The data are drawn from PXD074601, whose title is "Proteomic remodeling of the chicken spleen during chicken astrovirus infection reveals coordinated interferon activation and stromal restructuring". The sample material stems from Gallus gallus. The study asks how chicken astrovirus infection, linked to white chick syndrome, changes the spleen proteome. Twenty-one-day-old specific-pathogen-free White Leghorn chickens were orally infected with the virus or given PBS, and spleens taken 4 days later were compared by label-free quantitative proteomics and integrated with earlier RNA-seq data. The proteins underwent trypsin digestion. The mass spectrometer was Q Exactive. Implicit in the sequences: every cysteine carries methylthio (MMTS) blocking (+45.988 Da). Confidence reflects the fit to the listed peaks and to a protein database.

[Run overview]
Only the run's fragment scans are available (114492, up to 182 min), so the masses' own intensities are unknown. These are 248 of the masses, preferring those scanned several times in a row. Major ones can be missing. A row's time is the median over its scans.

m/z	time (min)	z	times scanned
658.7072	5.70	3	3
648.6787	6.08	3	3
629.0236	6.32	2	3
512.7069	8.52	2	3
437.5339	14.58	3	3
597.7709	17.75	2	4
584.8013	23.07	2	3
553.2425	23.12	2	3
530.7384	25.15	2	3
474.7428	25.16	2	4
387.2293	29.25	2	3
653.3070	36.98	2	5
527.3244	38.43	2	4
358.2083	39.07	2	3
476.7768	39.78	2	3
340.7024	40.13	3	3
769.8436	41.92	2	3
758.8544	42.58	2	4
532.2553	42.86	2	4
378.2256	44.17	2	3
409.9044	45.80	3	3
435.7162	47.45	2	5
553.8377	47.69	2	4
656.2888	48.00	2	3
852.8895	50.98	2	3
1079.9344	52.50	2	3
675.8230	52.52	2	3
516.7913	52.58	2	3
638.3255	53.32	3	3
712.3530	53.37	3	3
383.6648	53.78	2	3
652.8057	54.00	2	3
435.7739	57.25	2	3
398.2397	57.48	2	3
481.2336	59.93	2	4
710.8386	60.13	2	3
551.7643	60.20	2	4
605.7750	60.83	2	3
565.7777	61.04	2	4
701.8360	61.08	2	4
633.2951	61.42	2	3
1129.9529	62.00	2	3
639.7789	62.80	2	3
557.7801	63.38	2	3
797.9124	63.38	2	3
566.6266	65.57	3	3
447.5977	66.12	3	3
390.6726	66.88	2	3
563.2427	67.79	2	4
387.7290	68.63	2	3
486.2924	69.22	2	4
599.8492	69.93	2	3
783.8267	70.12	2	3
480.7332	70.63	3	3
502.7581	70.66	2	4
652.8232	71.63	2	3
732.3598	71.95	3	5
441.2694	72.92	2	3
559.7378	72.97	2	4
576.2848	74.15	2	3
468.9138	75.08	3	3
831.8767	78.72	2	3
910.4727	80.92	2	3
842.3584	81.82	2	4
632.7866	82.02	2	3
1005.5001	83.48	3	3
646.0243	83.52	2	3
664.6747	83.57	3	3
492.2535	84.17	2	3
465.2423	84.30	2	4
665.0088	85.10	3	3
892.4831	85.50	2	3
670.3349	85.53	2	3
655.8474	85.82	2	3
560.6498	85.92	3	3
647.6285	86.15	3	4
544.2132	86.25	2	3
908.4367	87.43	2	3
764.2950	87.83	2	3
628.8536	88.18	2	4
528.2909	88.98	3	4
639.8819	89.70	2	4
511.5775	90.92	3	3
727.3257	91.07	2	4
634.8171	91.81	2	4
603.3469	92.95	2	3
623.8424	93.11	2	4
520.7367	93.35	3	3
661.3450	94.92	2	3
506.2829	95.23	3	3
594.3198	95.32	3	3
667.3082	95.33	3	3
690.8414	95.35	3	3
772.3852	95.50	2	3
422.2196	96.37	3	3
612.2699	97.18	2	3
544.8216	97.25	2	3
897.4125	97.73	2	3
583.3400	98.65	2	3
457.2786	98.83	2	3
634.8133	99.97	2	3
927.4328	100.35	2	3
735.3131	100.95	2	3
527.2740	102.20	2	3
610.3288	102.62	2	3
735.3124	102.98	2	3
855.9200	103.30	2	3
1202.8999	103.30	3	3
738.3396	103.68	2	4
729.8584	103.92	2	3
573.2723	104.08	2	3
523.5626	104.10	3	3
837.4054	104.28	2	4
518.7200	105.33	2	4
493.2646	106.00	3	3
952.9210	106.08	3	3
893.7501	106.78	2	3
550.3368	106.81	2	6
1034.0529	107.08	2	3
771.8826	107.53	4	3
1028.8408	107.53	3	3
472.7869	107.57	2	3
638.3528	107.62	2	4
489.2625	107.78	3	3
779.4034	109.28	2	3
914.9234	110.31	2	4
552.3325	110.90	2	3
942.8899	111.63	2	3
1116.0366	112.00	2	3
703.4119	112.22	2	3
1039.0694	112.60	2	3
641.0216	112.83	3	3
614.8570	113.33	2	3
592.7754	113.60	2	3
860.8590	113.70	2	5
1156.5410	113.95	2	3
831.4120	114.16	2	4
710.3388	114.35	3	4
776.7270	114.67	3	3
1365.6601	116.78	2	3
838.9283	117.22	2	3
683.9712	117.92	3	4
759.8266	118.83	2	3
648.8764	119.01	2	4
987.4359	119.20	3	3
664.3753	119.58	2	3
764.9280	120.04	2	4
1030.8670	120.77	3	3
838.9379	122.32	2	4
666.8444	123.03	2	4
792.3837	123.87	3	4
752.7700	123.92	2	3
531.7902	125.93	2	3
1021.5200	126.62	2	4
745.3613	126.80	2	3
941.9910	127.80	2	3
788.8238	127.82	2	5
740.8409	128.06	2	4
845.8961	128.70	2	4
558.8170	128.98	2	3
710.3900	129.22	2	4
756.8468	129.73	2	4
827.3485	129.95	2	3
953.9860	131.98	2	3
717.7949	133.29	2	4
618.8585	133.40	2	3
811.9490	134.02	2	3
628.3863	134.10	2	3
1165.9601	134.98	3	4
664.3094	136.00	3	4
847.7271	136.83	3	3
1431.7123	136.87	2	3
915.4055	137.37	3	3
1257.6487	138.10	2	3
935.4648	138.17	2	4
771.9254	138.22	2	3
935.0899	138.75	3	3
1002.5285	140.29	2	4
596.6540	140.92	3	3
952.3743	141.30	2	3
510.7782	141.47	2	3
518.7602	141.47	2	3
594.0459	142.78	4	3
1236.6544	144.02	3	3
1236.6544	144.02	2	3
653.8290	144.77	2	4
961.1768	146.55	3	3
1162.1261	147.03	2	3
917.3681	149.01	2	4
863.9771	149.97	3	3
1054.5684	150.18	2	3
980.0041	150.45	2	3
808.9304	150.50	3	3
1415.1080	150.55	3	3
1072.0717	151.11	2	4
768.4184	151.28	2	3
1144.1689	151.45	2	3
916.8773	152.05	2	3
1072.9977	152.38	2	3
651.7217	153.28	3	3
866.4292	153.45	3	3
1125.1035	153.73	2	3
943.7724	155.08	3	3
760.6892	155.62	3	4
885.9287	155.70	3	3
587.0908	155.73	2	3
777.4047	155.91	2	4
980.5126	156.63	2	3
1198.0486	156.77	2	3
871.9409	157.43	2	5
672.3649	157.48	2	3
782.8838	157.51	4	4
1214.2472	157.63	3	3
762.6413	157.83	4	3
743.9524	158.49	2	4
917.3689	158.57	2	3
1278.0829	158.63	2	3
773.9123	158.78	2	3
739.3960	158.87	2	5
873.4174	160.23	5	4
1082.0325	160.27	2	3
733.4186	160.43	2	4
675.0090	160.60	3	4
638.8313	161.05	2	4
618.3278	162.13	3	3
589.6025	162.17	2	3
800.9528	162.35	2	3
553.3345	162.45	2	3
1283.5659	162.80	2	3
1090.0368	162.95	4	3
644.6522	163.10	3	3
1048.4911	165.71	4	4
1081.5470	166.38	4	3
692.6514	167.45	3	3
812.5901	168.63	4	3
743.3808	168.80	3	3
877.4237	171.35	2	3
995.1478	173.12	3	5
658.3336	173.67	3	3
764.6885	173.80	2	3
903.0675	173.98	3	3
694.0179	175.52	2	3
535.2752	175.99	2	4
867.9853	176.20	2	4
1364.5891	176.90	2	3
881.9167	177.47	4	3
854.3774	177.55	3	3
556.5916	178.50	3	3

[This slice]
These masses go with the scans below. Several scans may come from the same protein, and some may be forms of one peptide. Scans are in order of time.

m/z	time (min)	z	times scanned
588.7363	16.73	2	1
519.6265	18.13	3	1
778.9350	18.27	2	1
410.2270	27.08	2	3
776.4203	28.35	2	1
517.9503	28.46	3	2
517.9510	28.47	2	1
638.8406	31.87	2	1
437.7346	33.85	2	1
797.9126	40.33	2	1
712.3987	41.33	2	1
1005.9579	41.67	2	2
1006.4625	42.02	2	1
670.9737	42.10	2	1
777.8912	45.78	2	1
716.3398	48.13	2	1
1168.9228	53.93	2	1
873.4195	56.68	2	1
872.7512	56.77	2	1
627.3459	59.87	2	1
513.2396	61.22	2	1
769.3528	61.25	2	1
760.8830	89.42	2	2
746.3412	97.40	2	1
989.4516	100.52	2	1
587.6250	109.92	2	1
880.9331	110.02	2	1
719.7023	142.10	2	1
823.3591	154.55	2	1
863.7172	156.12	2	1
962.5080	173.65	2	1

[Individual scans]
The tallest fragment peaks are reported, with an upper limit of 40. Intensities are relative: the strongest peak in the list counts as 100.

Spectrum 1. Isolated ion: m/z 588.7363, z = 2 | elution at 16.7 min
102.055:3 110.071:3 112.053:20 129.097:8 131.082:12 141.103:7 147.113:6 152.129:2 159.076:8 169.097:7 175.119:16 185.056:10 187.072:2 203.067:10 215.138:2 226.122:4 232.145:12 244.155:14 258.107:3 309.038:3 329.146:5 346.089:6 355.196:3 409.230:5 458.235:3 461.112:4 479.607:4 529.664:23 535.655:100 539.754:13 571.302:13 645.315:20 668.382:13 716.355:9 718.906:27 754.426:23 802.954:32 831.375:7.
Match: DDDDAGSQEPK - likely
Protein: Microtubule-associated protein (MAP4, A0A8V1A3F3), if the peptide is right
Marked peaks:
102.055:3 [immonium E] 110.071:3 [?] 112.053:20 [?] 129.097:8 [?] 131.082:12 [?] 141.103:7 [?] 147.113:6 [y(1)] 152.129:2 [?] 159.076:8 [?] 169.097:7 [?] 175.119:16 [?] 185.056:10 [?] 187.072:2 [?] 203.067:10 [a(2)] 215.138:2 [?] 226.122:4 [?] 232.145:12 [?] 244.155:14 [?] 258.107:3 [?] 309.038:3 [?] 329.146:5 [?] 346.089:6 [b(3)] 355.196:3 [y(3)-H2O] 409.230:5 [?] 458.235:3 [?] 461.112:4 [b(4)] 479.607:4 [?] 529.664:23 [?] 535.655:100 [?] 539.754:13 [?] 571.302:13 [?] 645.315:20 [y(6)] 668.382:13 [?] 716.355:9 [y(7)] 718.906:27 [?] 754.426:23 [?] 802.954:32 [?] 831.375:7 [y(8)].

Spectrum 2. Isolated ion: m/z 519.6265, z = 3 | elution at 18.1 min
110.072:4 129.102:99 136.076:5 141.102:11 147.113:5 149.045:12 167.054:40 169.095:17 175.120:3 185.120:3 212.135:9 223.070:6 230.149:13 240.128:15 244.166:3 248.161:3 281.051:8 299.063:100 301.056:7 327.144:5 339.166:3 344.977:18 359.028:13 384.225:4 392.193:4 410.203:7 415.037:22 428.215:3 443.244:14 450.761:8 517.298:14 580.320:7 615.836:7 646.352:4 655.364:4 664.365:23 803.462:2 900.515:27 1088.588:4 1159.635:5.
Match: TKPAASTPSAKPTATK - near certain
Protein: Microtubule-associated protein (MAP4, A0A8V1A3F3)
Marked peaks:
110.072:4 [?] 129.102:99 [y(1)-H2O] 136.076:5 [?] 141.102:11 [?] 147.113:5 [y(1)] 149.045:12 [?] 167.054:40 [?] 169.095:17 [?] 175.120:3 [?] 185.120:3 [?] 212.135:9 [?] 223.070:6 [?] 230.149:13 [b(2)] 240.128:15 [?] 244.166:3 [?] 248.161:3 [y(2)] 281.051:8 [?] 299.063:100 [?] 301.056:7 [?] 327.144:5 [?] 339.166:3 [?] 344.977:18 [?] 359.028:13 [?] 384.225:4 [internal-PSAK] 392.193:4 [?] 410.203:7 [?] 415.037:22 [?] 428.215:3 [internal-PAAST] 443.244:14 [y(14) 3+] 450.761:8 [y(9) 2+] 517.298:14 [y(5)] 580.320:7 [y(12) 2+] 615.836:7 [y(13) 2+] 646.352:4 [b(14)-H2O 2+] 655.364:4 [b(14) 2+] 664.365:23 [y(14) 2+] 803.462:2 [y(8)] 900.515:27 [y(9)] 1088.588:4 [y(11)] 1159.635:5 [y(12)].

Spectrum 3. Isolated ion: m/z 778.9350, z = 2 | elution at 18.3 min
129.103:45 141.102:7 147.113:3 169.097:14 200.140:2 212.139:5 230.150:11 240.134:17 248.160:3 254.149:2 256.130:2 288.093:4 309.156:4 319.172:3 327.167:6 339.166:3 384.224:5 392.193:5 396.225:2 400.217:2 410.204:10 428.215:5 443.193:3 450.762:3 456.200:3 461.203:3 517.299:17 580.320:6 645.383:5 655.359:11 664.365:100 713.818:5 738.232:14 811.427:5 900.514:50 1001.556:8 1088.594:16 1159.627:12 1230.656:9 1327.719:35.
Same neutral mass as scan 2, at another charge and at about the same time. The peaks in common include scan 2's y(2), y(5), y(9), y(9) 2+, y(11), y(12), y(12) 2+ and y(14) 2+.
Match: TKPAASTPSAKPTATK - near certain
Protein: Microtubule-associated protein (MAP4, A0A8V1A3F3)
Marked peaks:
129.103:45 [y(1)-H2O] 141.102:7 [internal-PA-CO] 147.113:3 [y(1)] 169.097:14 [internal-PA] 200.140:2 [internal-AK] 212.139:5 [b(2)-H2O] 230.150:11 [b(2)] 240.134:17 [internal-PAA] 248.160:3 [y(2)] 254.149:2 [?] 256.130:2 [internal-PSA] 288.093:4 [?] 309.156:4 [?] 319.172:3 [?] 327.167:6 [internal-PAAS] 339.166:3 [?] 384.224:5 [internal-PSAK] 392.193:5 [?] 396.225:2 [?] 400.217:2 [?] 410.204:10 [?] 428.215:5 [internal-PAAST] 443.193:3 [?] 450.762:3 [y(9) 2+] 456.200:3 [?] 461.203:3 [?] 517.299:17 [y(5)] 580.320:6 [y(12) 2+] 645.383:5 [?] 655.359:11 [b(14) 2+] 664.365:100 [y(14) 2+] 713.818:5 [?] 738.232:14 [?] 811.427:5 [?] 900.514:50 [y(9)] 1001.556:8 [y(10)] 1088.594:16 [y(11)] 1159.627:12 [y(12)] 1230.656:9 [y(13)] 1327.719:35 [y(14)].

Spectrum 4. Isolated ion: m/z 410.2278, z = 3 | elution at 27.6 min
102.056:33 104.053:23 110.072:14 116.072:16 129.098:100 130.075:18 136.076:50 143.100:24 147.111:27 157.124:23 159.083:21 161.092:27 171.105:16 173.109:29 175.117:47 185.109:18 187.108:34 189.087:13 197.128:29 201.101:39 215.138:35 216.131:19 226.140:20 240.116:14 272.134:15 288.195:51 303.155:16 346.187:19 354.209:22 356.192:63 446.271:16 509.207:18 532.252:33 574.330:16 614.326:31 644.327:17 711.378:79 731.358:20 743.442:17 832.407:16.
Match: TSLSKPPSSAPR picked at isotope +1 - likely
Protein: Microtubule-associated protein (MAP4, A0A8V1A3F3), if the peptide is right
Marked peaks:
102.056:33 [?] 104.053:23 [?] 110.072:14 [?] 116.072:16 [?] 129.098:100 [?] 130.075:18 [?] 136.076:50 [?] 143.100:24 [?] 147.111:27 [?] 157.124:23 [?] 159.083:21 [?] 161.092:27 [a(2)] 171.105:16 [?] 173.109:29 [?] 175.117:47 [y(1)] 185.109:18 [?] 187.108:34 [?] 189.087:13 [b(2)] 197.128:29 [?] 201.101:39 [?] 215.138:35 [?] 216.131:19 [?] 226.140:20 [?] 240.116:14 [?] 272.134:15 [?] 288.195:51 [?] 303.155:16 [?] 346.187:19 [?] 354.209:22 [?] 356.192:63 [y(7) 2+] 446.271:16 [?] 509.207:18 [?] 532.252:33 [?] 574.330:16 [?] 614.326:31 [y(6)] 644.327:17 [?] 711.378:79 [y(7)] 731.358:20 [?] 743.442:17 [?] 832.407:16 [?].

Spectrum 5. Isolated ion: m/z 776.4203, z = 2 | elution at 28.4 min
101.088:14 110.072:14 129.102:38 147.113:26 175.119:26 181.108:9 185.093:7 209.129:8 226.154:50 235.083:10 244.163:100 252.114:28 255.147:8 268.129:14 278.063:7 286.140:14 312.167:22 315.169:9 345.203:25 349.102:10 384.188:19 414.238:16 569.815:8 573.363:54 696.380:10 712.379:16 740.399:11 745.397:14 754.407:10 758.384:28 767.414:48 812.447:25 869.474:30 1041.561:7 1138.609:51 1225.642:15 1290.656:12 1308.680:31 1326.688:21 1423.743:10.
Match: KPTSPTAGPPATTTPK - near certain
Protein: Microtubule-associated protein (MAP4, A0A8V1A3F3)
Marked peaks:
101.088:14 [?] 110.072:14 [?] 129.102:38 [y(1)-H2O] 147.113:26 [y(1)] 175.119:26 [?] 181.108:9 [?] 185.093:7 [internal-SP] 209.129:8 [b(2)-NH3] 226.154:50 [b(2)] 235.083:10 [?] 244.163:100 [y(2)] 252.114:28 [?] 255.147:8 [?] 268.129:14 [internal-PTS-H2O] 278.063:7 [?] 286.140:14 [internal-PTS] 312.167:22 [?] 315.169:9 [?] 345.203:25 [?] 349.102:10 [?] 384.188:19 [?] 414.238:16 [b(4)] 569.815:8 [y(12) 2+] 573.363:54 [?] 696.380:10 [?] 712.379:16 [y(15) 2+] 740.399:11 [b(8)] 745.397:14 [?] 754.407:10 [?] 758.384:28 [?] 767.414:48 [precursor-H2O 2+] 812.447:25 [y(8)] 869.474:30 [y(9)] 1041.561:7 [y(11)] 1138.609:51 [y(12)] 1225.642:15 [y(13)] 1290.656:12 [b(14)-H2O] 1308.680:31 [b(14)] 1326.688:21 [y(14)] 1423.743:10 [y(15)].

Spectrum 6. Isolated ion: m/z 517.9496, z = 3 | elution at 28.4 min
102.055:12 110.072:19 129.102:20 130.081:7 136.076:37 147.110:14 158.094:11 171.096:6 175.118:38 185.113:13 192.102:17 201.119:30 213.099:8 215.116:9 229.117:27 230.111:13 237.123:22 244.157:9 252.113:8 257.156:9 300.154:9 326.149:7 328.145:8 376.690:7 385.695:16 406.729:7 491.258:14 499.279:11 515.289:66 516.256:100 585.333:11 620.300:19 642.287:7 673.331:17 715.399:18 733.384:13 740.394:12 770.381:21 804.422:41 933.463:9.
Match: KPTSPTAGPPATTTPK - toss-up
Protein: Microtubule-associated protein (MAP4, A0A8V1A3F3), if the peptide is right
Marked peaks:
102.055:12 [?] 110.072:19 [?] 129.102:20 [y(1)-H2O] 130.081:7 [?] 136.076:37 [?] 147.110:14 [y(1)] 158.094:11 [?] 171.096:6 [?] 175.118:38 [?] 185.113:13 [?] 192.102:17 [?] 201.119:30 [?] 213.099:8 [?] 215.116:9 [?] 229.117:27 [?] 230.111:13 [?] 237.123:22 [?] 244.157:9 [?] 252.113:8 [?] 257.156:9 [?] 300.154:9 [?] 326.149:7 [?] 328.145:8 [?] 376.690:7 [?] 385.695:16 [?] 406.729:7 [y(8) 2+] 491.258:14 [?] 499.279:11 [?] 515.289:66 [?] 516.256:100 [?] 585.333:11 [?] 620.300:19 [?] 642.287:7 [?] 673.331:17 [?] 715.399:18 [y(7)] 733.384:13 [?] 740.394:12 [b(8)] 770.381:21 [?] 804.422:41 [?] 933.463:9 [?].

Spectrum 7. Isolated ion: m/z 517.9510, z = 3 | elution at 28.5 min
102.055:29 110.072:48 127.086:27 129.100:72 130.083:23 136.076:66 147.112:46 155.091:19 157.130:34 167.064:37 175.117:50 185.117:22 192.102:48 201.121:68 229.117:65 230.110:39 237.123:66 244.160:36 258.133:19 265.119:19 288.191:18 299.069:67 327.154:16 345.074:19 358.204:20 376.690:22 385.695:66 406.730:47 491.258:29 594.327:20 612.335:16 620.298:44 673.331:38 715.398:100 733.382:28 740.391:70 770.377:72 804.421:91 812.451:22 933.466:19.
Same neutral mass as scan 5, in a different charge state and at about the same time. Shared peaks include scan 5's b(8), y(1) and y(8).
Match: KPTSPTAGPPATTTPK - very likely
Protein: Microtubule-associated protein (MAP4, A0A8V1A3F3)
Marked peaks:
102.055:29 [?] 110.072:48 [?] 127.086:27 [?] 129.100:72 [?] 130.083:23 [?] 136.076:66 [?] 147.112:46 [y(1)] 155.091:19 [?] 157.130:34 [?] 167.064:37 [?] 175.117:50 [?] 185.117:22 [?] 192.102:48 [?] 201.121:68 [?] 229.117:65 [?] 230.110:39 [?] 237.123:66 [?] 244.160:36 [?] 258.133:19 [?] 265.119:19 [?] 288.191:18 [?] 299.069:67 [?] 327.154:16 [?] 345.074:19 [?] 358.204:20 [y(7) 2+] 376.690:22 [?] 385.695:66 [?] 406.730:47 [y(8) 2+] 491.258:29 [?] 594.327:20 [b(6)-H2O] 612.335:16 [b(6)] 620.298:44 [?] 673.331:38 [?] 715.398:100 [y(7)] 733.382:28 [?] 740.391:70 [b(8)] 770.377:72 [?] 804.421:91 [?] 812.451:22 [y(8)] 933.466:19 [?].

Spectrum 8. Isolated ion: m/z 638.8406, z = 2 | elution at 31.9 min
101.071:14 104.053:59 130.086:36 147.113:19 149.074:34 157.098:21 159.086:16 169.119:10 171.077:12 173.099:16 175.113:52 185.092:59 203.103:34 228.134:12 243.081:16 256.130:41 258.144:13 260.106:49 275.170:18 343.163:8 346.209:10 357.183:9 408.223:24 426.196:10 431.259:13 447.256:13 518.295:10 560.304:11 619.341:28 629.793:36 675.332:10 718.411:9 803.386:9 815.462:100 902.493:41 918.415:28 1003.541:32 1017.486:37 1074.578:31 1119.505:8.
Match: TTATSPVTATAGAK - near certain
Protein: Microtubule-associated protein (MAP4, A0A8V1A3F3)
Marked peaks:
101.071:14 [?] 104.053:59 [?] 130.086:36 [y(1)-NH3] 147.113:19 [y(1)] 149.074:34 [?] 157.098:21 [?] 159.086:16 [?] 169.119:10 [?] 171.077:12 [?] 173.099:16 [?] 175.113:52 [?] 185.092:59 [b(2)-H2O] 203.103:34 [b(2)] 228.134:12 [?] 243.081:16 [?] 256.130:41 [b(3)-H2O] 258.144:13 [y(3)-NH3] 260.106:49 [?] 275.170:18 [y(3)] 343.163:8 [?] 346.209:10 [y(4)] 357.183:9 [?] 408.223:24 [?] 426.196:10 [?] 431.259:13 [?] 447.256:13 [y(5)] 518.295:10 [y(6)] 560.304:11 [?] 619.341:28 [y(7)] 629.793:36 [?] 675.332:10 [?] 718.411:9 [y(8)] 803.386:9 [?] 815.462:100 [y(9)] 902.493:41 [y(10)] 918.415:28 [?] 1003.541:32 [y(11)] 1017.486:37 [?] 1074.578:31 [y(12)] 1119.505:8 [?].

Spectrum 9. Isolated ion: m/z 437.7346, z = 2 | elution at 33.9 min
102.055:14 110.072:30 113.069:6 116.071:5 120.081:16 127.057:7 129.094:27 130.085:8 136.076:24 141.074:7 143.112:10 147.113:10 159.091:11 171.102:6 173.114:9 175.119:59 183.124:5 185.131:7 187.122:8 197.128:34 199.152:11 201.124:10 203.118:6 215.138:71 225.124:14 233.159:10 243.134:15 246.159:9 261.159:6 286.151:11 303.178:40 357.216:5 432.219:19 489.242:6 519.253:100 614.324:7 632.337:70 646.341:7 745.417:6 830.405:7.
Match: ELLSEQR - near certain
Protein: Microtubule-associated protein (MAP4, A0A8V1A3F3)
Marked peaks:
102.055:14 [a(1)] 110.072:30 [?] 113.069:6 [?] 116.071:5 [?] 120.081:16 [?] 127.057:7 [?] 129.094:27 [?] 130.085:8 [?] 136.076:24 [?] 141.074:7 [?] 143.112:10 [?] 147.113:10 [?] 159.091:11 [?] 171.102:6 [?] 173.114:9 [?] 175.119:59 [y(1)] 183.124:5 [?] 185.131:7 [?] 187.122:8 [?] 197.128:34 [?] 199.152:11 [?] 201.124:10 [internal-LS] 203.118:6 [?] 215.138:71 [a(2)] 225.124:14 [b(2)-H2O] 233.159:10 [?] 243.134:15 [b(2)] 246.159:9 [?] 261.159:6 [?] 286.151:11 [y(2)-NH3] 303.178:40 [y(2)] 357.216:5 [?] 432.219:19 [y(3)] 489.242:6 [?] 519.253:100 [y(4)] 614.324:7 [y(5)-H2O] 632.337:70 [y(5)] 646.341:7 [?] 745.417:6 [y(6)] 830.405:7 [?].

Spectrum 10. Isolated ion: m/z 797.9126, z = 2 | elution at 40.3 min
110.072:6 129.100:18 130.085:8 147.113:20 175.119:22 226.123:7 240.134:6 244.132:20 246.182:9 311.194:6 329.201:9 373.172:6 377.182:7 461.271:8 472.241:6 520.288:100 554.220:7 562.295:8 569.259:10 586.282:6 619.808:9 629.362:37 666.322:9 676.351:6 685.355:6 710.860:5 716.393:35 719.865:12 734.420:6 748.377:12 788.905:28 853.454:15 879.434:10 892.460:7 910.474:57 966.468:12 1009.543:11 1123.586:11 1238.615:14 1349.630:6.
Match: VGSLDNVGHSPAGGTVK - near certain
Protein: Microtubule-associated protein (MAP4, A0A8V1A3F3)
Marked peaks:
110.072:6 [immonium H] 129.100:18 [a(2)] 130.085:8 [y(1)-NH3] 147.113:20 [y(1)] 175.119:22 [?] 226.123:7 [b(3)-H2O] 240.134:6 [?] 244.132:20 [b(3)] 246.182:9 [y(2)] 311.194:6 [?] 329.201:9 [?] 373.172:6 [internal-GSLD] 377.182:7 [?] 461.271:8 [y(5)] 472.241:6 [b(5)] 520.288:100 [?] 554.220:7 [?] 562.295:8 [y(12) 2+] 569.259:10 [b(6)-NH3] 586.282:6 [b(6)] 619.808:9 [y(13) 2+] 629.362:37 [y(7)] 666.322:9 [b(15)-H2O 2+] 676.351:6 [y(14) 2+] 685.355:6 [b(7)] 710.860:5 [y(15)-H2O 2+] 716.393:35 [y(8)] 719.865:12 [y(15) 2+] 734.420:6 [?] 748.377:12 [y(16) 2+] 788.905:28 [precursor-H2O 2+] 853.454:15 [y(9)] 879.434:10 [b(9)] 892.460:7 [y(10)-H2O] 910.474:57 [y(10)] 966.468:12 [b(10)] 1009.543:11 [y(11)] 1123.586:11 [y(12)] 1238.615:14 [y(13)] 1349.630:6 [b(15)].

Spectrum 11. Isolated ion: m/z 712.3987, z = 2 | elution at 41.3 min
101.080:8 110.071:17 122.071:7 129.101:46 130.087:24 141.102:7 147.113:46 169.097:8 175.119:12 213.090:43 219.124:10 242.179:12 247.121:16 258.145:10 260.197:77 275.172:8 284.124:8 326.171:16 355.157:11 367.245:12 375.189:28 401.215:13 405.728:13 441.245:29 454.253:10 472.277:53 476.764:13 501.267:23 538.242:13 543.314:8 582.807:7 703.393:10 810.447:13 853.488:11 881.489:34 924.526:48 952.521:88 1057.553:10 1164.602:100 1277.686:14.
Match: PLRPTSSAAAPDLK - very likely
Protein: Microtubule-associated protein (MAP4, A0A8V1A3F3)
Marked peaks:
101.080:8 [?] 110.071:17 [?] 122.071:7 [?] 129.101:46 [y(1)-H2O] 130.087:24 [y(1)-NH3] 141.102:7 [internal-AP-CO] 147.113:46 [y(1)] 169.097:8 [internal-AP] 175.119:12 [?] 213.090:43 [?] 219.124:10 [?] 242.179:12 [?] 247.121:16 [?] 258.145:10 [?] 260.197:77 [y(2)] 275.172:8 [?] 284.124:8 [internal-APD] 326.171:16 [internal-PDL] 355.157:11 [?] 367.245:12 [b(3)] 375.189:28 [?] 401.215:13 [?] 405.728:13 [b(8) 2+] 441.245:29 [b(9) 2+] 454.253:10 [?] 472.277:53 [y(4)] 476.764:13 [b(10) 2+] 501.267:23 [?] 538.242:13 [?] 543.314:8 [y(5)] 582.807:7 [b(12) 2+] 703.393:10 [precursor-H2O 2+] 810.447:13 [b(8)] 853.488:11 [a(9)] 881.489:34 [b(9)] 924.526:48 [a(10)] 952.521:88 [b(10)] 1057.553:10 [y(11)] 1164.602:100 [b(12)] 1277.686:14 [b(13)].

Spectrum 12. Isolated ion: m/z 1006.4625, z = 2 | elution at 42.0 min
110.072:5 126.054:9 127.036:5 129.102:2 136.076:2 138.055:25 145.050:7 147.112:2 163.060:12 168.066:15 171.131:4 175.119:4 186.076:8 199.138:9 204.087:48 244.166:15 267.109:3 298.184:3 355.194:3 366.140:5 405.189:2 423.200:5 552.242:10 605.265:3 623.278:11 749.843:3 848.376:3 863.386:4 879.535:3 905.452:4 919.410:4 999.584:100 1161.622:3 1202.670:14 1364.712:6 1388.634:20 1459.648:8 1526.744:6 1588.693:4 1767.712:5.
Match: TPSHEAPAETAASMEQEPK picked at isotope +1 - very likely
Protein: Microtubule-associated protein (MAP4, A0A8V1A3F3)
Marked peaks:
110.072:5 [immonium H] 126.054:9 [?] 127.036:5 [?] 129.102:2 [y(1)-H2O] 136.076:2 [?] 138.055:25 [?] 145.050:7 [?] 147.112:2 [y(1)] 163.060:12 [?] 168.066:15 [?] 171.131:4 [?] 175.119:4 [?] 186.076:8 [?] 199.138:9 [?] 204.087:48 [?] 244.166:15 [y(2)] 267.109:3 [?] 298.184:3 [?] 355.194:3 [y(3)-H2O] 366.140:5 [?] 405.189:2 [b(4)-H2O] 423.200:5 [b(4)] 552.242:10 [b(5)] 605.265:3 [b(6)-H2O] 623.278:11 [b(6)] 749.843:3 [?] 848.376:3 [y(7)] 863.386:4 [y(16) 2+] 879.535:3 [?] 905.452:4 [?] 919.410:4 [y(8)] 999.584:100 [?] 1161.622:3 [?] 1202.670:14 [?] 1364.712:6 [?] 1388.634:20 [y(13)] 1459.648:8 [y(14)] 1526.744:6 [?] 1588.693:4 [y(15)] 1767.712:5 [?].

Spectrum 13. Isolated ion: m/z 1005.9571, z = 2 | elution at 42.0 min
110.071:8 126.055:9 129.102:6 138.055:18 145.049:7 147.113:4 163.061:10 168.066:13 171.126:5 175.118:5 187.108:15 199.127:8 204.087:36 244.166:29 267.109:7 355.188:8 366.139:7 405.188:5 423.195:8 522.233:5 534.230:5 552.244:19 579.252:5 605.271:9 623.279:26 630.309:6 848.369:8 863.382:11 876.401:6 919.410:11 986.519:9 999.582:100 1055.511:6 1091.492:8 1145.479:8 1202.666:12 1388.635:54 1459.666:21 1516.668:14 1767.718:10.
Match: TPSHEAPAETAASMEQEPK - near certain
Protein: Microtubule-associated protein (MAP4, A0A8V1A3F3)
Marked peaks:
110.071:8 [immonium H] 126.055:9 [?] 129.102:6 [y(1)-H2O] 138.055:18 [?] 145.049:7 [?] 147.113:4 [y(1)] 163.061:10 [?] 168.066:13 [?] 171.126:5 [?] 175.118:5 [?] 187.108:15 [?] 199.127:8 [?] 204.087:36 [?] 244.166:29 [y(2)] 267.109:7 [internal-HE] 355.188:8 [?] 366.139:7 [?] 405.188:5 [b(4)-H2O] 423.195:8 [b(4)] 522.233:5 [?] 534.230:5 [b(5)-H2O] 552.244:19 [b(5)] 579.252:5 [?] 605.271:9 [b(6)-H2O] 623.279:26 [b(6)] 630.309:6 [y(5)] 848.369:8 [y(7)] 863.382:11 [y(16) 2+] 876.401:6 [?] 919.410:11 [y(8)] 986.519:9 [?] 999.582:100 [?] 1055.511:6 [?] 1091.492:8 [y(10)] 1145.479:8 [?] 1202.666:12 [?] 1388.635:54 [y(13)] 1459.666:21 [y(14)] 1516.668:14 [?] 1767.718:10 [b(17)].

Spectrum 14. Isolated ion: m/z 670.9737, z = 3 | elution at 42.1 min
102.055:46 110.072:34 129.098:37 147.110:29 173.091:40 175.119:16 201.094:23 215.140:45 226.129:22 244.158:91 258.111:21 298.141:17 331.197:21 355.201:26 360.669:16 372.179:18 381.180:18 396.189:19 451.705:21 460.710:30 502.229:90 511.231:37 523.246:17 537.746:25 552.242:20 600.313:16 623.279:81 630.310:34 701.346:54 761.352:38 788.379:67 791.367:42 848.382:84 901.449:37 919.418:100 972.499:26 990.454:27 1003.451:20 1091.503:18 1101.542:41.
The same neutral mass as scan 13, in a different charge state and at about the same time. Recurring here: scan 13's b(5), b(6), y(1), y(5), y(7), y(8) and y(10).
Match: TPSHEAPAETAASMEQEPK - near certain
Protein: Microtubule-associated protein (MAP4, A0A8V1A3F3)
Marked peaks:
102.055:46 [immonium E] 110.072:34 [immonium H] 129.098:37 [?] 147.110:29 [y(1)] 173.091:40 [internal-TA] 175.119:16 [?] 201.094:23 [?] 215.140:45 [?] 226.129:22 [?] 244.158:91 [?] 258.111:21 [internal-EQ] 298.141:17 [internal-EAP] 331.197:21 [?] 355.201:26 [y(3)-H2O] 360.669:16 [b(7) 2+] 372.179:18 [?] 381.180:18 [y(6) 2+] 396.189:19 [b(8) 2+] 451.705:21 [b(9)-H2O 2+] 460.710:30 [b(9) 2+] 502.229:90 [b(10)-H2O 2+] 511.231:37 [b(10) 2+] 523.246:17 [?] 537.746:25 [b(11)-H2O 2+] 552.242:20 [b(5)] 600.313:16 [?] 623.279:81 [b(6)] 630.310:34 [y(5)] 701.346:54 [?] 761.352:38 [y(6)] 788.379:67 [?] 791.367:42 [b(8)] 848.382:84 [y(7)] 901.449:37 [?] 919.418:100 [y(8)] 972.499:26 [?] 990.454:27 [y(9)] 1003.451:20 [b(10)-H2O] 1091.503:18 [y(10)] 1101.542:41 [?].

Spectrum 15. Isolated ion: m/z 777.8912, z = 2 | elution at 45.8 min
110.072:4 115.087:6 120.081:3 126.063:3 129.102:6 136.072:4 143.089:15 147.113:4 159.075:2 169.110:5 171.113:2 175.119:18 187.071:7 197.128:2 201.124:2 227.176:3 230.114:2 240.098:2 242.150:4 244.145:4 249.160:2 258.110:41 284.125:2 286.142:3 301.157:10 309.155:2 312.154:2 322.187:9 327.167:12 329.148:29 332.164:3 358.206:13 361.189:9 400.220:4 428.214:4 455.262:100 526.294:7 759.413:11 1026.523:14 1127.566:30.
Match: AADAVTGNDITAPPNK - near certain
Protein: Microtubule-associated protein (MAP4, A0A8V1A3F3)
Marked peaks:
110.072:4 [?] 115.087:6 [a(2)] 120.081:3 [?] 126.063:3 [?] 129.102:6 [y(1)-H2O] 136.072:4 [?] 143.089:15 [?] 147.113:4 [y(1)] 159.075:2 [internal-TG] 169.110:5 [?] 171.113:2 [internal-AV] 175.119:18 [?] 187.071:7 [internal-AD] 197.128:2 [?] 201.124:2 [internal-VT] 227.176:3 [?] 230.114:2 [a(3)] 240.098:2 [b(3)-H2O] 242.150:4 [?] 244.145:4 [?] 249.160:2 [?] 258.110:41 [b(3)] 284.125:2 [?] 286.142:3 [internal-DAV] 301.157:10 [?] 309.155:2 [internal-PPN] 312.154:2 [?] 322.187:9 [?] 327.167:12 [?] 329.148:29 [b(4)] 332.164:3 [?] 358.206:13 [y(3)] 361.189:9 [?] 400.220:4 [a(5)] 428.214:4 [b(5)] 455.262:100 [y(4)] 526.294:7 [y(5)] 759.413:11 [?] 1026.523:14 [y(10)] 1127.566:30 [y(11)].

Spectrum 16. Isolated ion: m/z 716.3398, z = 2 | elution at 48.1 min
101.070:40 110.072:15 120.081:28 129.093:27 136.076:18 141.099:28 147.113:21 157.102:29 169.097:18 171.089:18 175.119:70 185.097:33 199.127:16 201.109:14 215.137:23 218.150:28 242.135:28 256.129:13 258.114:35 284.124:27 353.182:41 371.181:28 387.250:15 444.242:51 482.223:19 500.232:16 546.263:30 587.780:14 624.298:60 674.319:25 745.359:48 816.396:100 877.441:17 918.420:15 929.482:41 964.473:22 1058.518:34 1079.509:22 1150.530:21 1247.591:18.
Match: PSPADSGFASAPEAK - near certain
Protein: Microtubule-associated protein (MAP4, A0A8V1A3F3)
Marked peaks:
101.070:40 [?] 110.072:15 [?] 120.081:28 [immonium F] 129.093:27 [?] 136.076:18 [?] 141.099:28 [?] 147.113:21 [y(1)] 157.102:29 [?] 169.097:18 [?] 171.089:18 [?] 175.119:70 [?] 185.097:33 [?] 199.127:16 [?] 201.109:14 [?] 215.137:23 [?] 218.150:28 [y(2)] 242.135:28 [?] 256.129:13 [internal-SPA] 258.114:35 [?] 284.124:27 [internal-PAD] 353.182:41 [b(4)] 371.181:28 [?] 387.250:15 [?] 444.242:51 [y(4)] 482.223:19 [?] 500.232:16 [?] 546.263:30 [?] 587.780:14 [?] 624.298:60 [y(13) 2+] 674.319:25 [?] 745.359:48 [?] 816.396:100 [?] 877.441:17 [y(9)] 918.420:15 [?] 929.482:41 [?] 964.473:22 [y(10)] 1058.518:34 [?] 1079.509:22 [y(11)] 1150.530:21 [y(12)] 1247.591:18 [y(13)].

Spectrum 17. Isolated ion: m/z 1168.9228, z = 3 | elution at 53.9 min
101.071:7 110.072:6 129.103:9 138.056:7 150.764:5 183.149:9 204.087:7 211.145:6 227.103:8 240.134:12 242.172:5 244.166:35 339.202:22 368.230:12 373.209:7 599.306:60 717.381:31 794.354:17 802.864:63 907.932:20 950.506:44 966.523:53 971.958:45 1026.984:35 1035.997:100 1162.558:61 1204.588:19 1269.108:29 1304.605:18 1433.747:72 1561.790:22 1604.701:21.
Match: KEETEQNHIQHTEPLQGAPLQEPAAKPEEPK picked at isotope +1 - very likely
Protein: Microtubule-associated protein (MAP4, A0A8V1A3F3)
Marked peaks:
101.071:7 [immonium Q] 110.072:6 [immonium H] 129.103:9 [y(1)-H2O] 138.056:7 [?] 150.764:5 [?] 183.149:9 [internal-PL-CO] 204.087:7 [?] 211.145:6 [internal-PL] 227.103:8 [internal-EP] 240.134:12 [b(2)-H2O] 242.172:5 [?] 244.166:35 [y(2)] 339.202:22 [internal-PLQ] 368.230:12 [internal-PAAK] 373.209:7 [y(3)] 599.306:60 [y(5)] 717.381:31 [y(13) 2+] 794.354:17 [b(13)-NH3 2+] 802.864:63 [b(13) 2+] 907.932:20 [b(15) 2+] 950.506:44 [y(18) 2+] 966.523:53 [y(9)] 971.958:45 [b(16) 2+] 1026.984:35 [b(18)-H2O 2+] 1035.997:100 [b(18) 2+] 1162.558:61 [precursor-H2O 3+] 1204.588:19 [?] 1269.108:29 [?] 1304.605:18 [?] 1433.747:72 [y(13)] 1561.790:22 [y(15)] 1604.701:21 [b(13)].

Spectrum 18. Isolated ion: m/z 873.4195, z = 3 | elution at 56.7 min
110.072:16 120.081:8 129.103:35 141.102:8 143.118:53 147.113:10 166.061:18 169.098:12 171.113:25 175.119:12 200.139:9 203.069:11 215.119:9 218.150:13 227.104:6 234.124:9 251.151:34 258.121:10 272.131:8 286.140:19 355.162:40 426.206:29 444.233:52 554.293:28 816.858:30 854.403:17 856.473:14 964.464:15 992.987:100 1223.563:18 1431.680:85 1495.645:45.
Match: AVDSSTAPAADAKPSPADSGFASAPEAK picked at isotope +2 - very likely
Protein: a variant or close relative of Microtubule-associated protein (MAP4, A0A8V1A3F3)
Marked peaks:
110.072:16 [?] 120.081:8 [immonium F] 129.103:35 [y(1)-H2O] 141.102:8 [internal-AP-CO] 143.118:53 [a(2)] 147.113:10 [y(1)] 166.061:18 [?] 169.098:12 [internal-AP] 171.113:25 [b(2)] 175.119:12 [?] 200.139:9 [y(2)-H2O] 203.069:11 [?] 215.119:9 [?] 218.150:13 [y(2)] 227.104:6 [internal-PE] 234.124:9 [?] 251.151:34 [?] 258.121:10 [?] 272.131:8 [?] 286.140:19 [b(3)] 355.162:40 [b(4)-H2O] 426.206:29 [?] 444.233:52 [?] 554.293:28 [internal-PAADAK] 816.858:30 [?] 854.403:17 [?] 856.473:14 [?] 964.464:15 [y(10)] 992.987:100 [y(21) 2+] 1223.563:18 [y(26) 2+] 1431.680:85 [y(15)] 1495.645:45 [?].

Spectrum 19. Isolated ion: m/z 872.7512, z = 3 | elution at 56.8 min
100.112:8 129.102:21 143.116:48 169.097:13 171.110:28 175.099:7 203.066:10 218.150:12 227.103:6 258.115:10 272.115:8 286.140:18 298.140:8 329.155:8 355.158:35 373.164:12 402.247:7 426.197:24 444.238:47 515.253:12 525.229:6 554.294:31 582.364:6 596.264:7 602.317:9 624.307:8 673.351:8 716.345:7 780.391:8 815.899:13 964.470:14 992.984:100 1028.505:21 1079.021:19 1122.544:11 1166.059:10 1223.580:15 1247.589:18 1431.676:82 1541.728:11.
Relative to scan 16, the neutral mass is about 1184.57 Da heavier. Shared peaks include that scan's y(2), y(4), y(10), y(13) and y(13) 2+.
Match: AVDSSTAPAADAKPSPADSGFASAPEAK - near certain
Protein: a variant or close relative of Microtubule-associated protein (MAP4, A0A8V1A3F3)
Marked peaks:
100.112:8 [?] 129.102:21 [y(1)-H2O] 143.116:48 [a(2)] 169.097:13 [internal-AP] 171.110:28 [b(2)] 175.099:7 [?] 203.066:10 [internal-DS] 218.150:12 [y(2)] 227.103:6 [internal-PE] 258.115:10 [?] 272.115:8 [?] 286.140:18 [b(3)] 298.140:8 [internal-APE] 329.155:8 [?] 355.158:35 [b(4)-H2O] 373.164:12 [b(4)] 402.247:7 [?] 426.197:24 [internal-PAADA] 444.238:47 [y(4)] 515.253:12 [?] 525.229:6 [?] 554.294:31 [internal-PAADAK] 582.364:6 [?] 596.264:7 [?] 602.317:9 [y(6)] 624.307:8 [y(13) 2+] 673.351:8 [y(7)] 716.345:7 [y(15) 2+] 780.391:8 [y(16) 2+] 815.899:13 [y(17) 2+] 964.470:14 [y(10)] 992.984:100 [y(21) 2+] 1028.505:21 [y(22) 2+] 1079.021:19 [y(23) 2+] 1122.544:11 [y(24) 2+] 1166.059:10 [y(25) 2+] 1223.580:15 [y(26) 2+] 1247.589:18 [y(13)] 1431.676:82 [y(15)] 1541.728:11 [?].

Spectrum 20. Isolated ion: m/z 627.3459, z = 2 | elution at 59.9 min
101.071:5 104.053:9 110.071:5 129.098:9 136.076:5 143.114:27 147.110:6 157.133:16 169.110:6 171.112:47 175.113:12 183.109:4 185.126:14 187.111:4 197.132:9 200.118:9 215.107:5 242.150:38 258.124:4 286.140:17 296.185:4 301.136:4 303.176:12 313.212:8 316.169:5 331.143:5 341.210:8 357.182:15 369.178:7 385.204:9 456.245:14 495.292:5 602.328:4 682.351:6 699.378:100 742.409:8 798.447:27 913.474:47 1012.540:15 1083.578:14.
Match: VAAVDVPAVEQR - near certain
Protein: Microtubule-associated protein (MAP4, A0A8V1A3F3)
Marked peaks:
101.071:5 [immonium Q] 104.053:9 [?] 110.071:5 [?] 129.098:9 [?] 136.076:5 [?] 143.114:27 [?] 147.110:6 [?] 157.133:16 [?] 169.110:6 [?] 171.112:47 [b(2)] 175.113:12 [?] 183.109:4 [?] 185.126:14 [?] 187.111:4 [?] 197.132:9 [?] 200.118:9 [?] 215.107:5 [?] 242.150:38 [b(3)] 258.124:4 [?] 286.140:17 [internal-AVD] 296.185:4 [?] 301.136:4 [?] 303.176:12 [y(2)] 313.212:8 [?] 316.169:5 [?] 331.143:5 [?] 341.210:8 [?] 357.182:15 [?] 369.178:7 [?] 385.204:9 [?] 456.245:14 [b(5)] 495.292:5 [?] 602.328:4 [y(5)] 682.351:6 [y(6)-NH3] 699.378:100 [y(6)] 742.409:8 [?] 798.447:27 [y(7)] 913.474:47 [y(8)] 1012.540:15 [y(9)] 1083.578:14 [y(10)].

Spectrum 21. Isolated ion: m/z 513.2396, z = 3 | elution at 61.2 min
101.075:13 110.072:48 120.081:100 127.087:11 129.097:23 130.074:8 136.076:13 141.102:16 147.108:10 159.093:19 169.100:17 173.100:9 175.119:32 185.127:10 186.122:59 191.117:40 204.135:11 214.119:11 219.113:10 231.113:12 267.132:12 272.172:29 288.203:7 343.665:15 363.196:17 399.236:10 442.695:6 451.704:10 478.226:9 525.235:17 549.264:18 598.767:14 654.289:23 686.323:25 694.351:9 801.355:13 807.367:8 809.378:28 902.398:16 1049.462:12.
Match: NVQFFTDHADTSR - near certain
Protein: Microtubule-associated protein (MAP4, A0A8V1A3F3)
Marked peaks:
101.075:13 [?] 110.072:48 [immonium H] 120.081:100 [immonium F] 127.087:11 [?] 129.097:23 [?] 130.074:8 [?] 136.076:13 [?] 141.102:16 [?] 147.108:10 [?] 159.093:19 [?] 169.100:17 [?] 173.100:9 [y(3)-H2O 2+] 175.119:32 [y(1)] 185.127:10 [?] 186.122:59 [a(2)] 191.117:40 [?] 204.135:11 [?] 214.119:11 [b(2)] 219.113:10 [?] 231.113:12 [?] 267.132:12 [?] 272.172:29 [?] 288.203:7 [?] 343.665:15 [y(6) 2+] 363.196:17 [y(3)] 399.236:10 [?] 442.695:6 [y(8)-H2O 2+] 451.704:10 [y(8) 2+] 478.226:9 [y(4)] 525.235:17 [y(9) 2+] 549.264:18 [y(5)] 598.767:14 [y(10) 2+] 654.289:23 [y(11)-NH3 2+] 686.323:25 [y(6)] 694.351:9 [?] 801.355:13 [y(7)] 807.367:8 [?] 809.378:28 [?] 902.398:16 [y(8)] 1049.462:12 [y(9)].

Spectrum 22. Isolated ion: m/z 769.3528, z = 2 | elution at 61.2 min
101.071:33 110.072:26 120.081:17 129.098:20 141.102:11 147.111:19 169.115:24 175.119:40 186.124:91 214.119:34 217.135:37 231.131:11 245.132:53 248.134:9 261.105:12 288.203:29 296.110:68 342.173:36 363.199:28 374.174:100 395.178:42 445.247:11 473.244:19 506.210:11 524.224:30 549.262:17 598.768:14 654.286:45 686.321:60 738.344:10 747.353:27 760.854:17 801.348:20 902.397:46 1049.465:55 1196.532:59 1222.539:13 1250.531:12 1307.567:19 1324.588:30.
The same neutral mass as scan 21, at another charge and at about the same time. Shared peaks include that scan's y(1), y(3), y(5), y(6), y(7), y(8), y(9) and y(10) 2+.
Match: NVQFFTDHADTSR - near certain
Protein: Microtubule-associated protein (MAP4, A0A8V1A3F3)
Marked peaks:
101.071:33 [immonium Q] 110.072:26 [immonium H] 120.081:17 [immonium F] 129.098:20 [?] 141.102:11 [?] 147.111:19 [?] 169.115:24 [?] 175.119:40 [y(1)] 186.124:91 [a(2)] 214.119:34 [b(2)] 217.135:37 [?] 231.131:11 [?] 245.132:53 [?] 248.134:9 [?] 261.105:12 [?] 288.203:29 [?] 296.110:68 [?] 342.173:36 [b(3)] 363.199:28 [y(3)] 374.174:100 [?] 395.178:42 [?] 445.247:11 [?] 473.244:19 [?] 506.210:11 [?] 524.224:30 [?] 549.262:17 [y(5)] 598.768:14 [y(10) 2+] 654.286:45 [y(11)-NH3 2+] 686.321:60 [y(6)] 738.344:10 [?] 747.353:27 [?] 760.854:17 [?] 801.348:20 [y(7)] 902.397:46 [y(8)] 1049.465:55 [y(9)] 1196.532:59 [y(10)] 1222.539:13 [?] 1250.531:12 [?] 1307.567:19 [y(11)-NH3] 1324.588:30 [y(11)].

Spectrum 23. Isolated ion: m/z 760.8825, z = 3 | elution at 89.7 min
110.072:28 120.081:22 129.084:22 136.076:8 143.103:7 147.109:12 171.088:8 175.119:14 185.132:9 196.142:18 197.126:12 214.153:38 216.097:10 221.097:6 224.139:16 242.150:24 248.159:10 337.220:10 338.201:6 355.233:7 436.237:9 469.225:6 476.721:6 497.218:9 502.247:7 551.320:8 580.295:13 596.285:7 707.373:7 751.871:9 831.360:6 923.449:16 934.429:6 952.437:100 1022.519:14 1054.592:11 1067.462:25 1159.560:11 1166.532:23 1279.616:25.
Match: no confident match
Seems to contain ions of: QIIVDPSTFSEER (2+, m/z 760.88): 175.119 [y(1)] | 242.150 [b(2)] | 355.233 [b(3)] | 952.437 [y(8)] | 1067.462 [y(9)] | 1166.532 [y(10)] | 1279.616 [y(11)]

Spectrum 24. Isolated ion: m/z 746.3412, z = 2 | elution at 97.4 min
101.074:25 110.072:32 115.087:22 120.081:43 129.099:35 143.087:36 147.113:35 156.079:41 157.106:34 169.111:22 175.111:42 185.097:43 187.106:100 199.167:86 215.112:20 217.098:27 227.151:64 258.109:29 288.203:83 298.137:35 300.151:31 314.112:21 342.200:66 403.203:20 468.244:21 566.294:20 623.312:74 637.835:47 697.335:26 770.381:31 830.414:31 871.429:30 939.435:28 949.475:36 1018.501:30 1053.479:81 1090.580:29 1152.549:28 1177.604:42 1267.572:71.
Match: AADSEFTFPAEVAH - very likely
Protein: Microtubule-associated protein (MAP4, A0A8V1A3F3)
Marked peaks:
101.074:25 [?] 110.072:32 [immonium H] 115.087:22 [a(2)] 120.081:43 [immonium F] 129.099:35 [?] 143.087:36 [?] 147.113:35 [?] 156.079:41 [y(1)] 157.106:34 [?] 169.111:22 [?] 175.111:42 [?] 185.097:43 [?] 187.106:100 [?] 199.167:86 [?] 215.112:20 [?] 217.098:27 [?] 227.151:64 [?] 258.109:29 [b(3)] 288.203:83 [?] 298.137:35 [?] 300.151:31 [?] 314.112:21 [?] 342.200:66 [?] 403.203:20 [?] 468.244:21 [internal-PAEVA] 566.294:20 [?] 623.312:74 [y(6)] 637.835:47 [?] 697.335:26 [?] 770.381:31 [y(7)] 830.414:31 [?] 871.429:30 [y(8)] 939.435:28 [?] 949.475:36 [?] 1018.501:30 [y(9)] 1053.479:81 [?] 1090.580:29 [?] 1152.549:28 [?] 1177.604:42 [?] 1267.572:71 [?].

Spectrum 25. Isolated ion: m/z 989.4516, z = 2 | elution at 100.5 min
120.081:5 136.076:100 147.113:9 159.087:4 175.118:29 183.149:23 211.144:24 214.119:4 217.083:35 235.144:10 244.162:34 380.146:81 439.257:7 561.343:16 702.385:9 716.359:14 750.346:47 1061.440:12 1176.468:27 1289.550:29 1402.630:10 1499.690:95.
Match: TDYVPLLDDDDAGSQEPK - near certain
Protein: Microtubule-associated protein (MAP4, A0A8V1A3F3)
Marked peaks:
120.081:5 [?] 136.076:100 [immonium Y] 147.113:9 [y(1)] 159.087:4 [?] 175.118:29 [?] 183.149:23 [internal-PL-CO] 211.144:24 [internal-PL] 214.119:4 [?] 217.083:35 [b(2)] 235.144:10 [?] 244.162:34 [?] 380.146:81 [b(3)] 439.257:7 [internal-PLLD] 561.343:16 [?] 702.385:9 [?] 716.359:14 [y(7)] 750.346:47 [y(14) 2+] 1061.440:12 [y(10)] 1176.468:27 [y(11)] 1289.550:29 [y(12)] 1402.630:10 [y(13)] 1499.690:95 [y(14)].

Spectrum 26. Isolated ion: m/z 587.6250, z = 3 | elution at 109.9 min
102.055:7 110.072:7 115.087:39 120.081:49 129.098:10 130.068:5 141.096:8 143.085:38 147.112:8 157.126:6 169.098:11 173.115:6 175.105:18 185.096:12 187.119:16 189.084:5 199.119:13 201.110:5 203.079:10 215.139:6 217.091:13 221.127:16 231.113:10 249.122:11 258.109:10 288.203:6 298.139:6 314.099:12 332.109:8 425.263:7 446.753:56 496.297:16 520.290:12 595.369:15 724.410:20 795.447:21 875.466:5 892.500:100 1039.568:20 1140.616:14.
Compared with scan 24, this peptide measures about 269.19 Da heavier. The peaks in common include that scan's b(3). Shifted by that mass: that scan's y(1) to 425.263 (y(3) here), y(6) to 892.500 (y(8) here), y(7) to 1039.568 (y(9) here), y(8) to 1140.616 (y(10) here).
Match: AADSEFTFPAEVAHLR - near certain
Protein: Microtubule-associated protein (MAP4, A0A8V1A3F3)
Marked peaks:
102.055:7 [immonium E] 110.072:7 [immonium H] 115.087:39 [a(2)] 120.081:49 [immonium F] 129.098:10 [?] 130.068:5 [?] 141.096:8 [?] 143.085:38 [?] 147.112:8 [?] 157.126:6 [?] 169.098:11 [internal-PA] 173.115:6 [?] 175.105:18 [?] 185.096:12 [?] 187.119:16 [?] 189.084:5 [?] 199.119:13 [?] 201.110:5 [?] 203.079:10 [?] 215.139:6 [?] 217.091:13 [?] 221.127:16 [internal-FT-CO] 231.113:10 [internal-FT-H2O] 249.122:11 [internal-FT] 258.109:10 [b(3)] 288.203:6 [y(2)] 298.139:6 [internal-PAE] 314.099:12 [internal-DSE-H2O] 332.109:8 [internal-DSE] 425.263:7 [y(3)] 446.753:56 [y(8) 2+] 496.297:16 [y(4)] 520.290:12 [y(9) 2+] 595.369:15 [y(5)] 724.410:20 [y(6)] 795.447:21 [y(7)] 875.466:5 [y(8)-NH3] 892.500:100 [y(8)] 1039.568:20 [y(9)] 1140.616:14 [y(10)].

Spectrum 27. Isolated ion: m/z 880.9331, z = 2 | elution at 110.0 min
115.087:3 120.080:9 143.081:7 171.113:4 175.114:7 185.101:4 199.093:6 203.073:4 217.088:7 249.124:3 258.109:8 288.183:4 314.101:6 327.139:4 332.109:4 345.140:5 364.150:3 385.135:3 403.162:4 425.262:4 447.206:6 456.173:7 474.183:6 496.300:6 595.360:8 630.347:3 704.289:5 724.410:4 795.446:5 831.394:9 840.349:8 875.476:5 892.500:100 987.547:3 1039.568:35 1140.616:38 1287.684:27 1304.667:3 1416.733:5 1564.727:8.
Same neutral mass as scan 26, at another charge and at about the same time. Recurring here: that scan's b(3), y(3), y(4), y(6), y(7), y(8), y(9) and y(10).
Match: AADSEFTFPAEVAHLR - near certain
Protein: Microtubule-associated protein (MAP4, A0A8V1A3F3)
Marked peaks:
115.087:3 [a(2)] 120.080:9 [immonium F] 143.081:7 [b(2)] 171.113:4 [internal-VA] 175.114:7 [?] 185.101:4 [?] 199.093:6 [?] 203.073:4 [?] 217.088:7 [?] 249.124:3 [internal-FT] 258.109:8 [b(3)] 288.183:4 [?] 314.101:6 [?] 327.139:4 [?] 332.109:4 [internal-DSE] 345.140:5 [b(4)] 364.150:3 [internal-SEF] 385.135:3 [?] 403.162:4 [?] 425.262:4 [y(3)] 447.206:6 [?] 456.173:7 [b(5)-H2O] 474.183:6 [b(5)] 496.300:6 [y(4)] 595.360:8 [?] 630.347:3 [?] 704.289:5 [b(7)-H2O] 724.410:4 [y(6)] 795.446:5 [y(7)] 831.394:9 [?] 840.349:8 [?] 875.476:5 [y(8)-NH3] 892.500:100 [y(8)] 987.547:3 [?] 1039.568:35 [y(9)] 1140.616:38 [y(10)] 1287.684:27 [y(11)] 1304.667:3 [?] 1416.733:5 [y(12)] 1564.727:8 [?].

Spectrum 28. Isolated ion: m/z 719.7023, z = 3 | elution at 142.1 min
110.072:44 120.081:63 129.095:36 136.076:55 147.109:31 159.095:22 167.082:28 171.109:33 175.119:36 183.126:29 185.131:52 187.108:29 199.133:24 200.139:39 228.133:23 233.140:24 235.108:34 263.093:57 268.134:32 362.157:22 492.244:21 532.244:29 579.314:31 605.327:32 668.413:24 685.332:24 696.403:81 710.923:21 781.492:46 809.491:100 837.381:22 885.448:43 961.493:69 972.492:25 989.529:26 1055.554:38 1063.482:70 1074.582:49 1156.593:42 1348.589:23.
Match: TDRIPLIPSTPEEMADMLK - toss-up
Protein: acylglycerol lipase (ABHD6, A0A8V1A7A0), if the peptide is right
Marked peaks:
110.072:44 [?] 120.081:63 [?] 129.095:36 [?] 136.076:55 [?] 147.109:31 [?] 159.095:22 [?] 167.082:28 [?] 171.109:33 [?] 175.119:36 [?] 183.126:29 [?] 185.131:52 [?] 187.108:29 [?] 199.133:24 [?] 200.139:39 [?] 228.133:23 [?] 233.140:24 [?] 235.108:34 [?] 263.093:57 [?] 268.134:32 [?] 362.157:22 [?] 492.244:21 [?] 532.244:29 [y(9) 2+] 579.314:31 [?] 605.327:32 [?] 668.413:24 [a(6)] 685.332:24 [?] 696.403:81 [b(6)] 710.923:21 [?] 781.492:46 [a(7)] 809.491:100 [b(7)] 837.381:22 [y(7)] 885.448:43 [?] 961.493:69 [?] 972.492:25 [?] 989.529:26 [?] 1055.554:38 [?] 1063.482:70 [y(9)] 1074.582:49 [?] 1156.593:42 [?] 1348.589:23 [y(12)].

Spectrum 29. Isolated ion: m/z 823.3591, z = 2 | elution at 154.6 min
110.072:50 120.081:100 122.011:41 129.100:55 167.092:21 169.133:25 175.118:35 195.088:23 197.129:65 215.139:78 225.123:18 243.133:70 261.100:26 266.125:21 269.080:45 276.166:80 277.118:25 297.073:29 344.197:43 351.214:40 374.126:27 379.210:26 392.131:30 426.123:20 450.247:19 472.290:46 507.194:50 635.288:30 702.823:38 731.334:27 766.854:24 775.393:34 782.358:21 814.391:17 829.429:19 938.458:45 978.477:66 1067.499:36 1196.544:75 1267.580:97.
Match: ELCFEPVFKPMEM - near certain
Protein: Microtubule-associated protein (MAP4, A0A8V1A3F3)
Marked peaks:
110.072:50 [?] 120.081:100 [immonium F] 122.011:41 [?] 129.100:55 [?] 167.092:21 [?] 169.133:25 [?] 175.118:35 [?] 195.088:23 [?] 197.129:65 [?] 215.139:78 [a(2)] 225.123:18 [b(2)-H2O] 243.133:70 [b(2)] 261.100:26 [?] 266.125:21 [?] 269.080:45 [?] 276.166:80 [?] 277.118:25 [?] 297.073:29 [?] 344.197:43 [internal-PVF] 351.214:40 [?] 374.126:27 [?] 379.210:26 [?] 392.131:30 [b(3)] 426.123:20 [?] 450.247:19 [?] 472.290:46 [internal-PVFK] 507.194:50 [y(4)] 635.288:30 [y(5)] 702.823:38 [?] 731.334:27 [?] 766.854:24 [?] 775.393:34 [?] 782.358:21 [y(6)] 814.391:17 [?] 829.429:19 [?] 938.458:45 [?] 978.477:66 [y(8)] 1067.499:36 [?] 1196.544:75 [?] 1267.580:97 [?].

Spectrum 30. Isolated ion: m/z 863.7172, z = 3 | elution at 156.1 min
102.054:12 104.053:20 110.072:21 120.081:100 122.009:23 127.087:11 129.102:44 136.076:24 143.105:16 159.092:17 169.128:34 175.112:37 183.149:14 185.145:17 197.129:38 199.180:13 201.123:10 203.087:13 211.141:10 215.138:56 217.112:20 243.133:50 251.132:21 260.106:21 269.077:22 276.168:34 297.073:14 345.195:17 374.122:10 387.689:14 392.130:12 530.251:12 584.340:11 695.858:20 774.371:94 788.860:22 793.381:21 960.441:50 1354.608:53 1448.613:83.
Match: ELCFEPVFKPMEMADPFSMHR picked at isotope +2 - very likely
Protein: Microtubule-associated protein (MAP4, A0A8V1A3F3)
Marked peaks:
102.054:12 [a(1)] 104.053:20 [immonium M] 110.072:21 [immonium H] 120.081:100 [immonium F] 122.009:23 [?] 127.087:11 [?] 129.102:44 [?] 136.076:24 [?] 143.105:16 [?] 159.092:17 [?] 169.128:34 [?] 175.112:37 [?] 183.149:14 [?] 185.145:17 [?] 197.129:38 [internal-PV] 199.180:13 [?] 201.123:10 [?] 203.087:13 [?] 211.141:10 [?] 215.138:56 [a(2)] 217.112:20 [?] 243.133:50 [b(2)] 251.132:21 [?] 260.106:21 [?] 269.077:22 [internal-CF-CO] 276.168:34 [internal-FK] 297.073:14 [internal-CF] 345.195:17 [?] 374.122:10 [b(3)-H2O] 387.689:14 [y(6) 2+] 392.130:12 [b(3)] 530.251:12 [y(4)] 584.340:11 [?] 695.858:20 [?] 774.371:94 [y(6)] 788.860:22 [y(13) 2+] 793.381:21 [?] 960.441:50 [y(8)] 1354.608:53 [?] 1448.613:83 [y(12)].

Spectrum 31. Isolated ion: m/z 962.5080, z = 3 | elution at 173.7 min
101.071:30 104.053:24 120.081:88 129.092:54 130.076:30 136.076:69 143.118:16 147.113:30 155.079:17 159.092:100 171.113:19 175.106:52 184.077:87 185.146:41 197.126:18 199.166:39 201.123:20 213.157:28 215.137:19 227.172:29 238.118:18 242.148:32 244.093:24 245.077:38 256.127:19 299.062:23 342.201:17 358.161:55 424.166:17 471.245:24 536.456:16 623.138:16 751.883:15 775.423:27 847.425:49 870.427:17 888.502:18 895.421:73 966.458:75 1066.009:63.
Match: no confident match

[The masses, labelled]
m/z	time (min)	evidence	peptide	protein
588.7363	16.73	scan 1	DDDDAGSQEPK (uncertain)	MAP4, if the peptide is right
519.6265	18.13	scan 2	TKPAASTPSAKPTATK	MAP4
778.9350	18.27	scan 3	TKPAASTPSAKPTATK	MAP4
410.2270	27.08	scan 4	TSLSKPPSSAPR picked at isotope +1 (uncertain)	MAP4, if the peptide is right
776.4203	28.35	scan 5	KPTSPTAGPPATTTPK	MAP4
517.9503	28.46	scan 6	KPTSPTAGPPATTTPK (uncertain)	MAP4, if the peptide is right
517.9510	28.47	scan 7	KPTSPTAGPPATTTPK	MAP4
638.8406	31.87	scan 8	TTATSPVTATAGAK	MAP4
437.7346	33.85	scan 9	ELLSEQR	MAP4
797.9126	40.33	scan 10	VGSLDNVGHSPAGGTVK	MAP4
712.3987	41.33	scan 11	PLRPTSSAAAPDLK	MAP4
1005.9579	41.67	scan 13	TPSHEAPAETAASMEQEPK	MAP4
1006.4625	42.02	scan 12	TPSHEAPAETAASMEQEPK picked at isotope +1	MAP4
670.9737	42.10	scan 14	TPSHEAPAETAASMEQEPK	MAP4
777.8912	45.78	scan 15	AADAVTGNDITAPPNK	MAP4
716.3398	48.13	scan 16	PSPADSGFASAPEAK	MAP4
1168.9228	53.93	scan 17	KEETEQNHIQHTEPLQGAPLQEPAAKPEEPK picked at isotope +1	MAP4
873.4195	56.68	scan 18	AVDSSTAPAADAKPSPADSGFASAPEAK picked at isotope +2	a variant or close relative of MAP4
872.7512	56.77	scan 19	AVDSSTAPAADAKPSPADSGFASAPEAK	a variant or close relative of MAP4
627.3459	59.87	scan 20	VAAVDVPAVEQR	MAP4
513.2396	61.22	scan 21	NVQFFTDHADTSR	MAP4
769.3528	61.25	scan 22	NVQFFTDHADTSR	MAP4
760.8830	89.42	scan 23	unassigned	-
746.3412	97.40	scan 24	AADSEFTFPAEVAH	MAP4
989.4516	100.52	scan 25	TDYVPLLDDDDAGSQEPK	MAP4
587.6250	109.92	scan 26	AADSEFTFPAEVAHLR	MAP4
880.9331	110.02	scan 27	AADSEFTFPAEVAHLR	MAP4
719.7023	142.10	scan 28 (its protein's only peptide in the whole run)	TDRIPLIPSTPEEMADMLK (uncertain)	ABHD6, if the peptide is right (rests on one peptide)
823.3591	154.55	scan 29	ELCFEPVFKPMEM	MAP4
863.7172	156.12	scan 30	ELCFEPVFKPMEMADPFSMHR picked at isotope +2	MAP4
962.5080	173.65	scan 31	unassigned	-

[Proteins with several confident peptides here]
- Scans 2, 3, 5, 7, 8, 9, 10, 11, 12, 13, 14, 15, 16, 17, 18, 19, 20, 21, 22, 24, 25, 26, 27, 29 and 30: 18 peptides of Microtubule-associated protein (MAP4, A0A8V1A3F3) or of its close relatives. Scans 1, 4 and 6 may belong here too.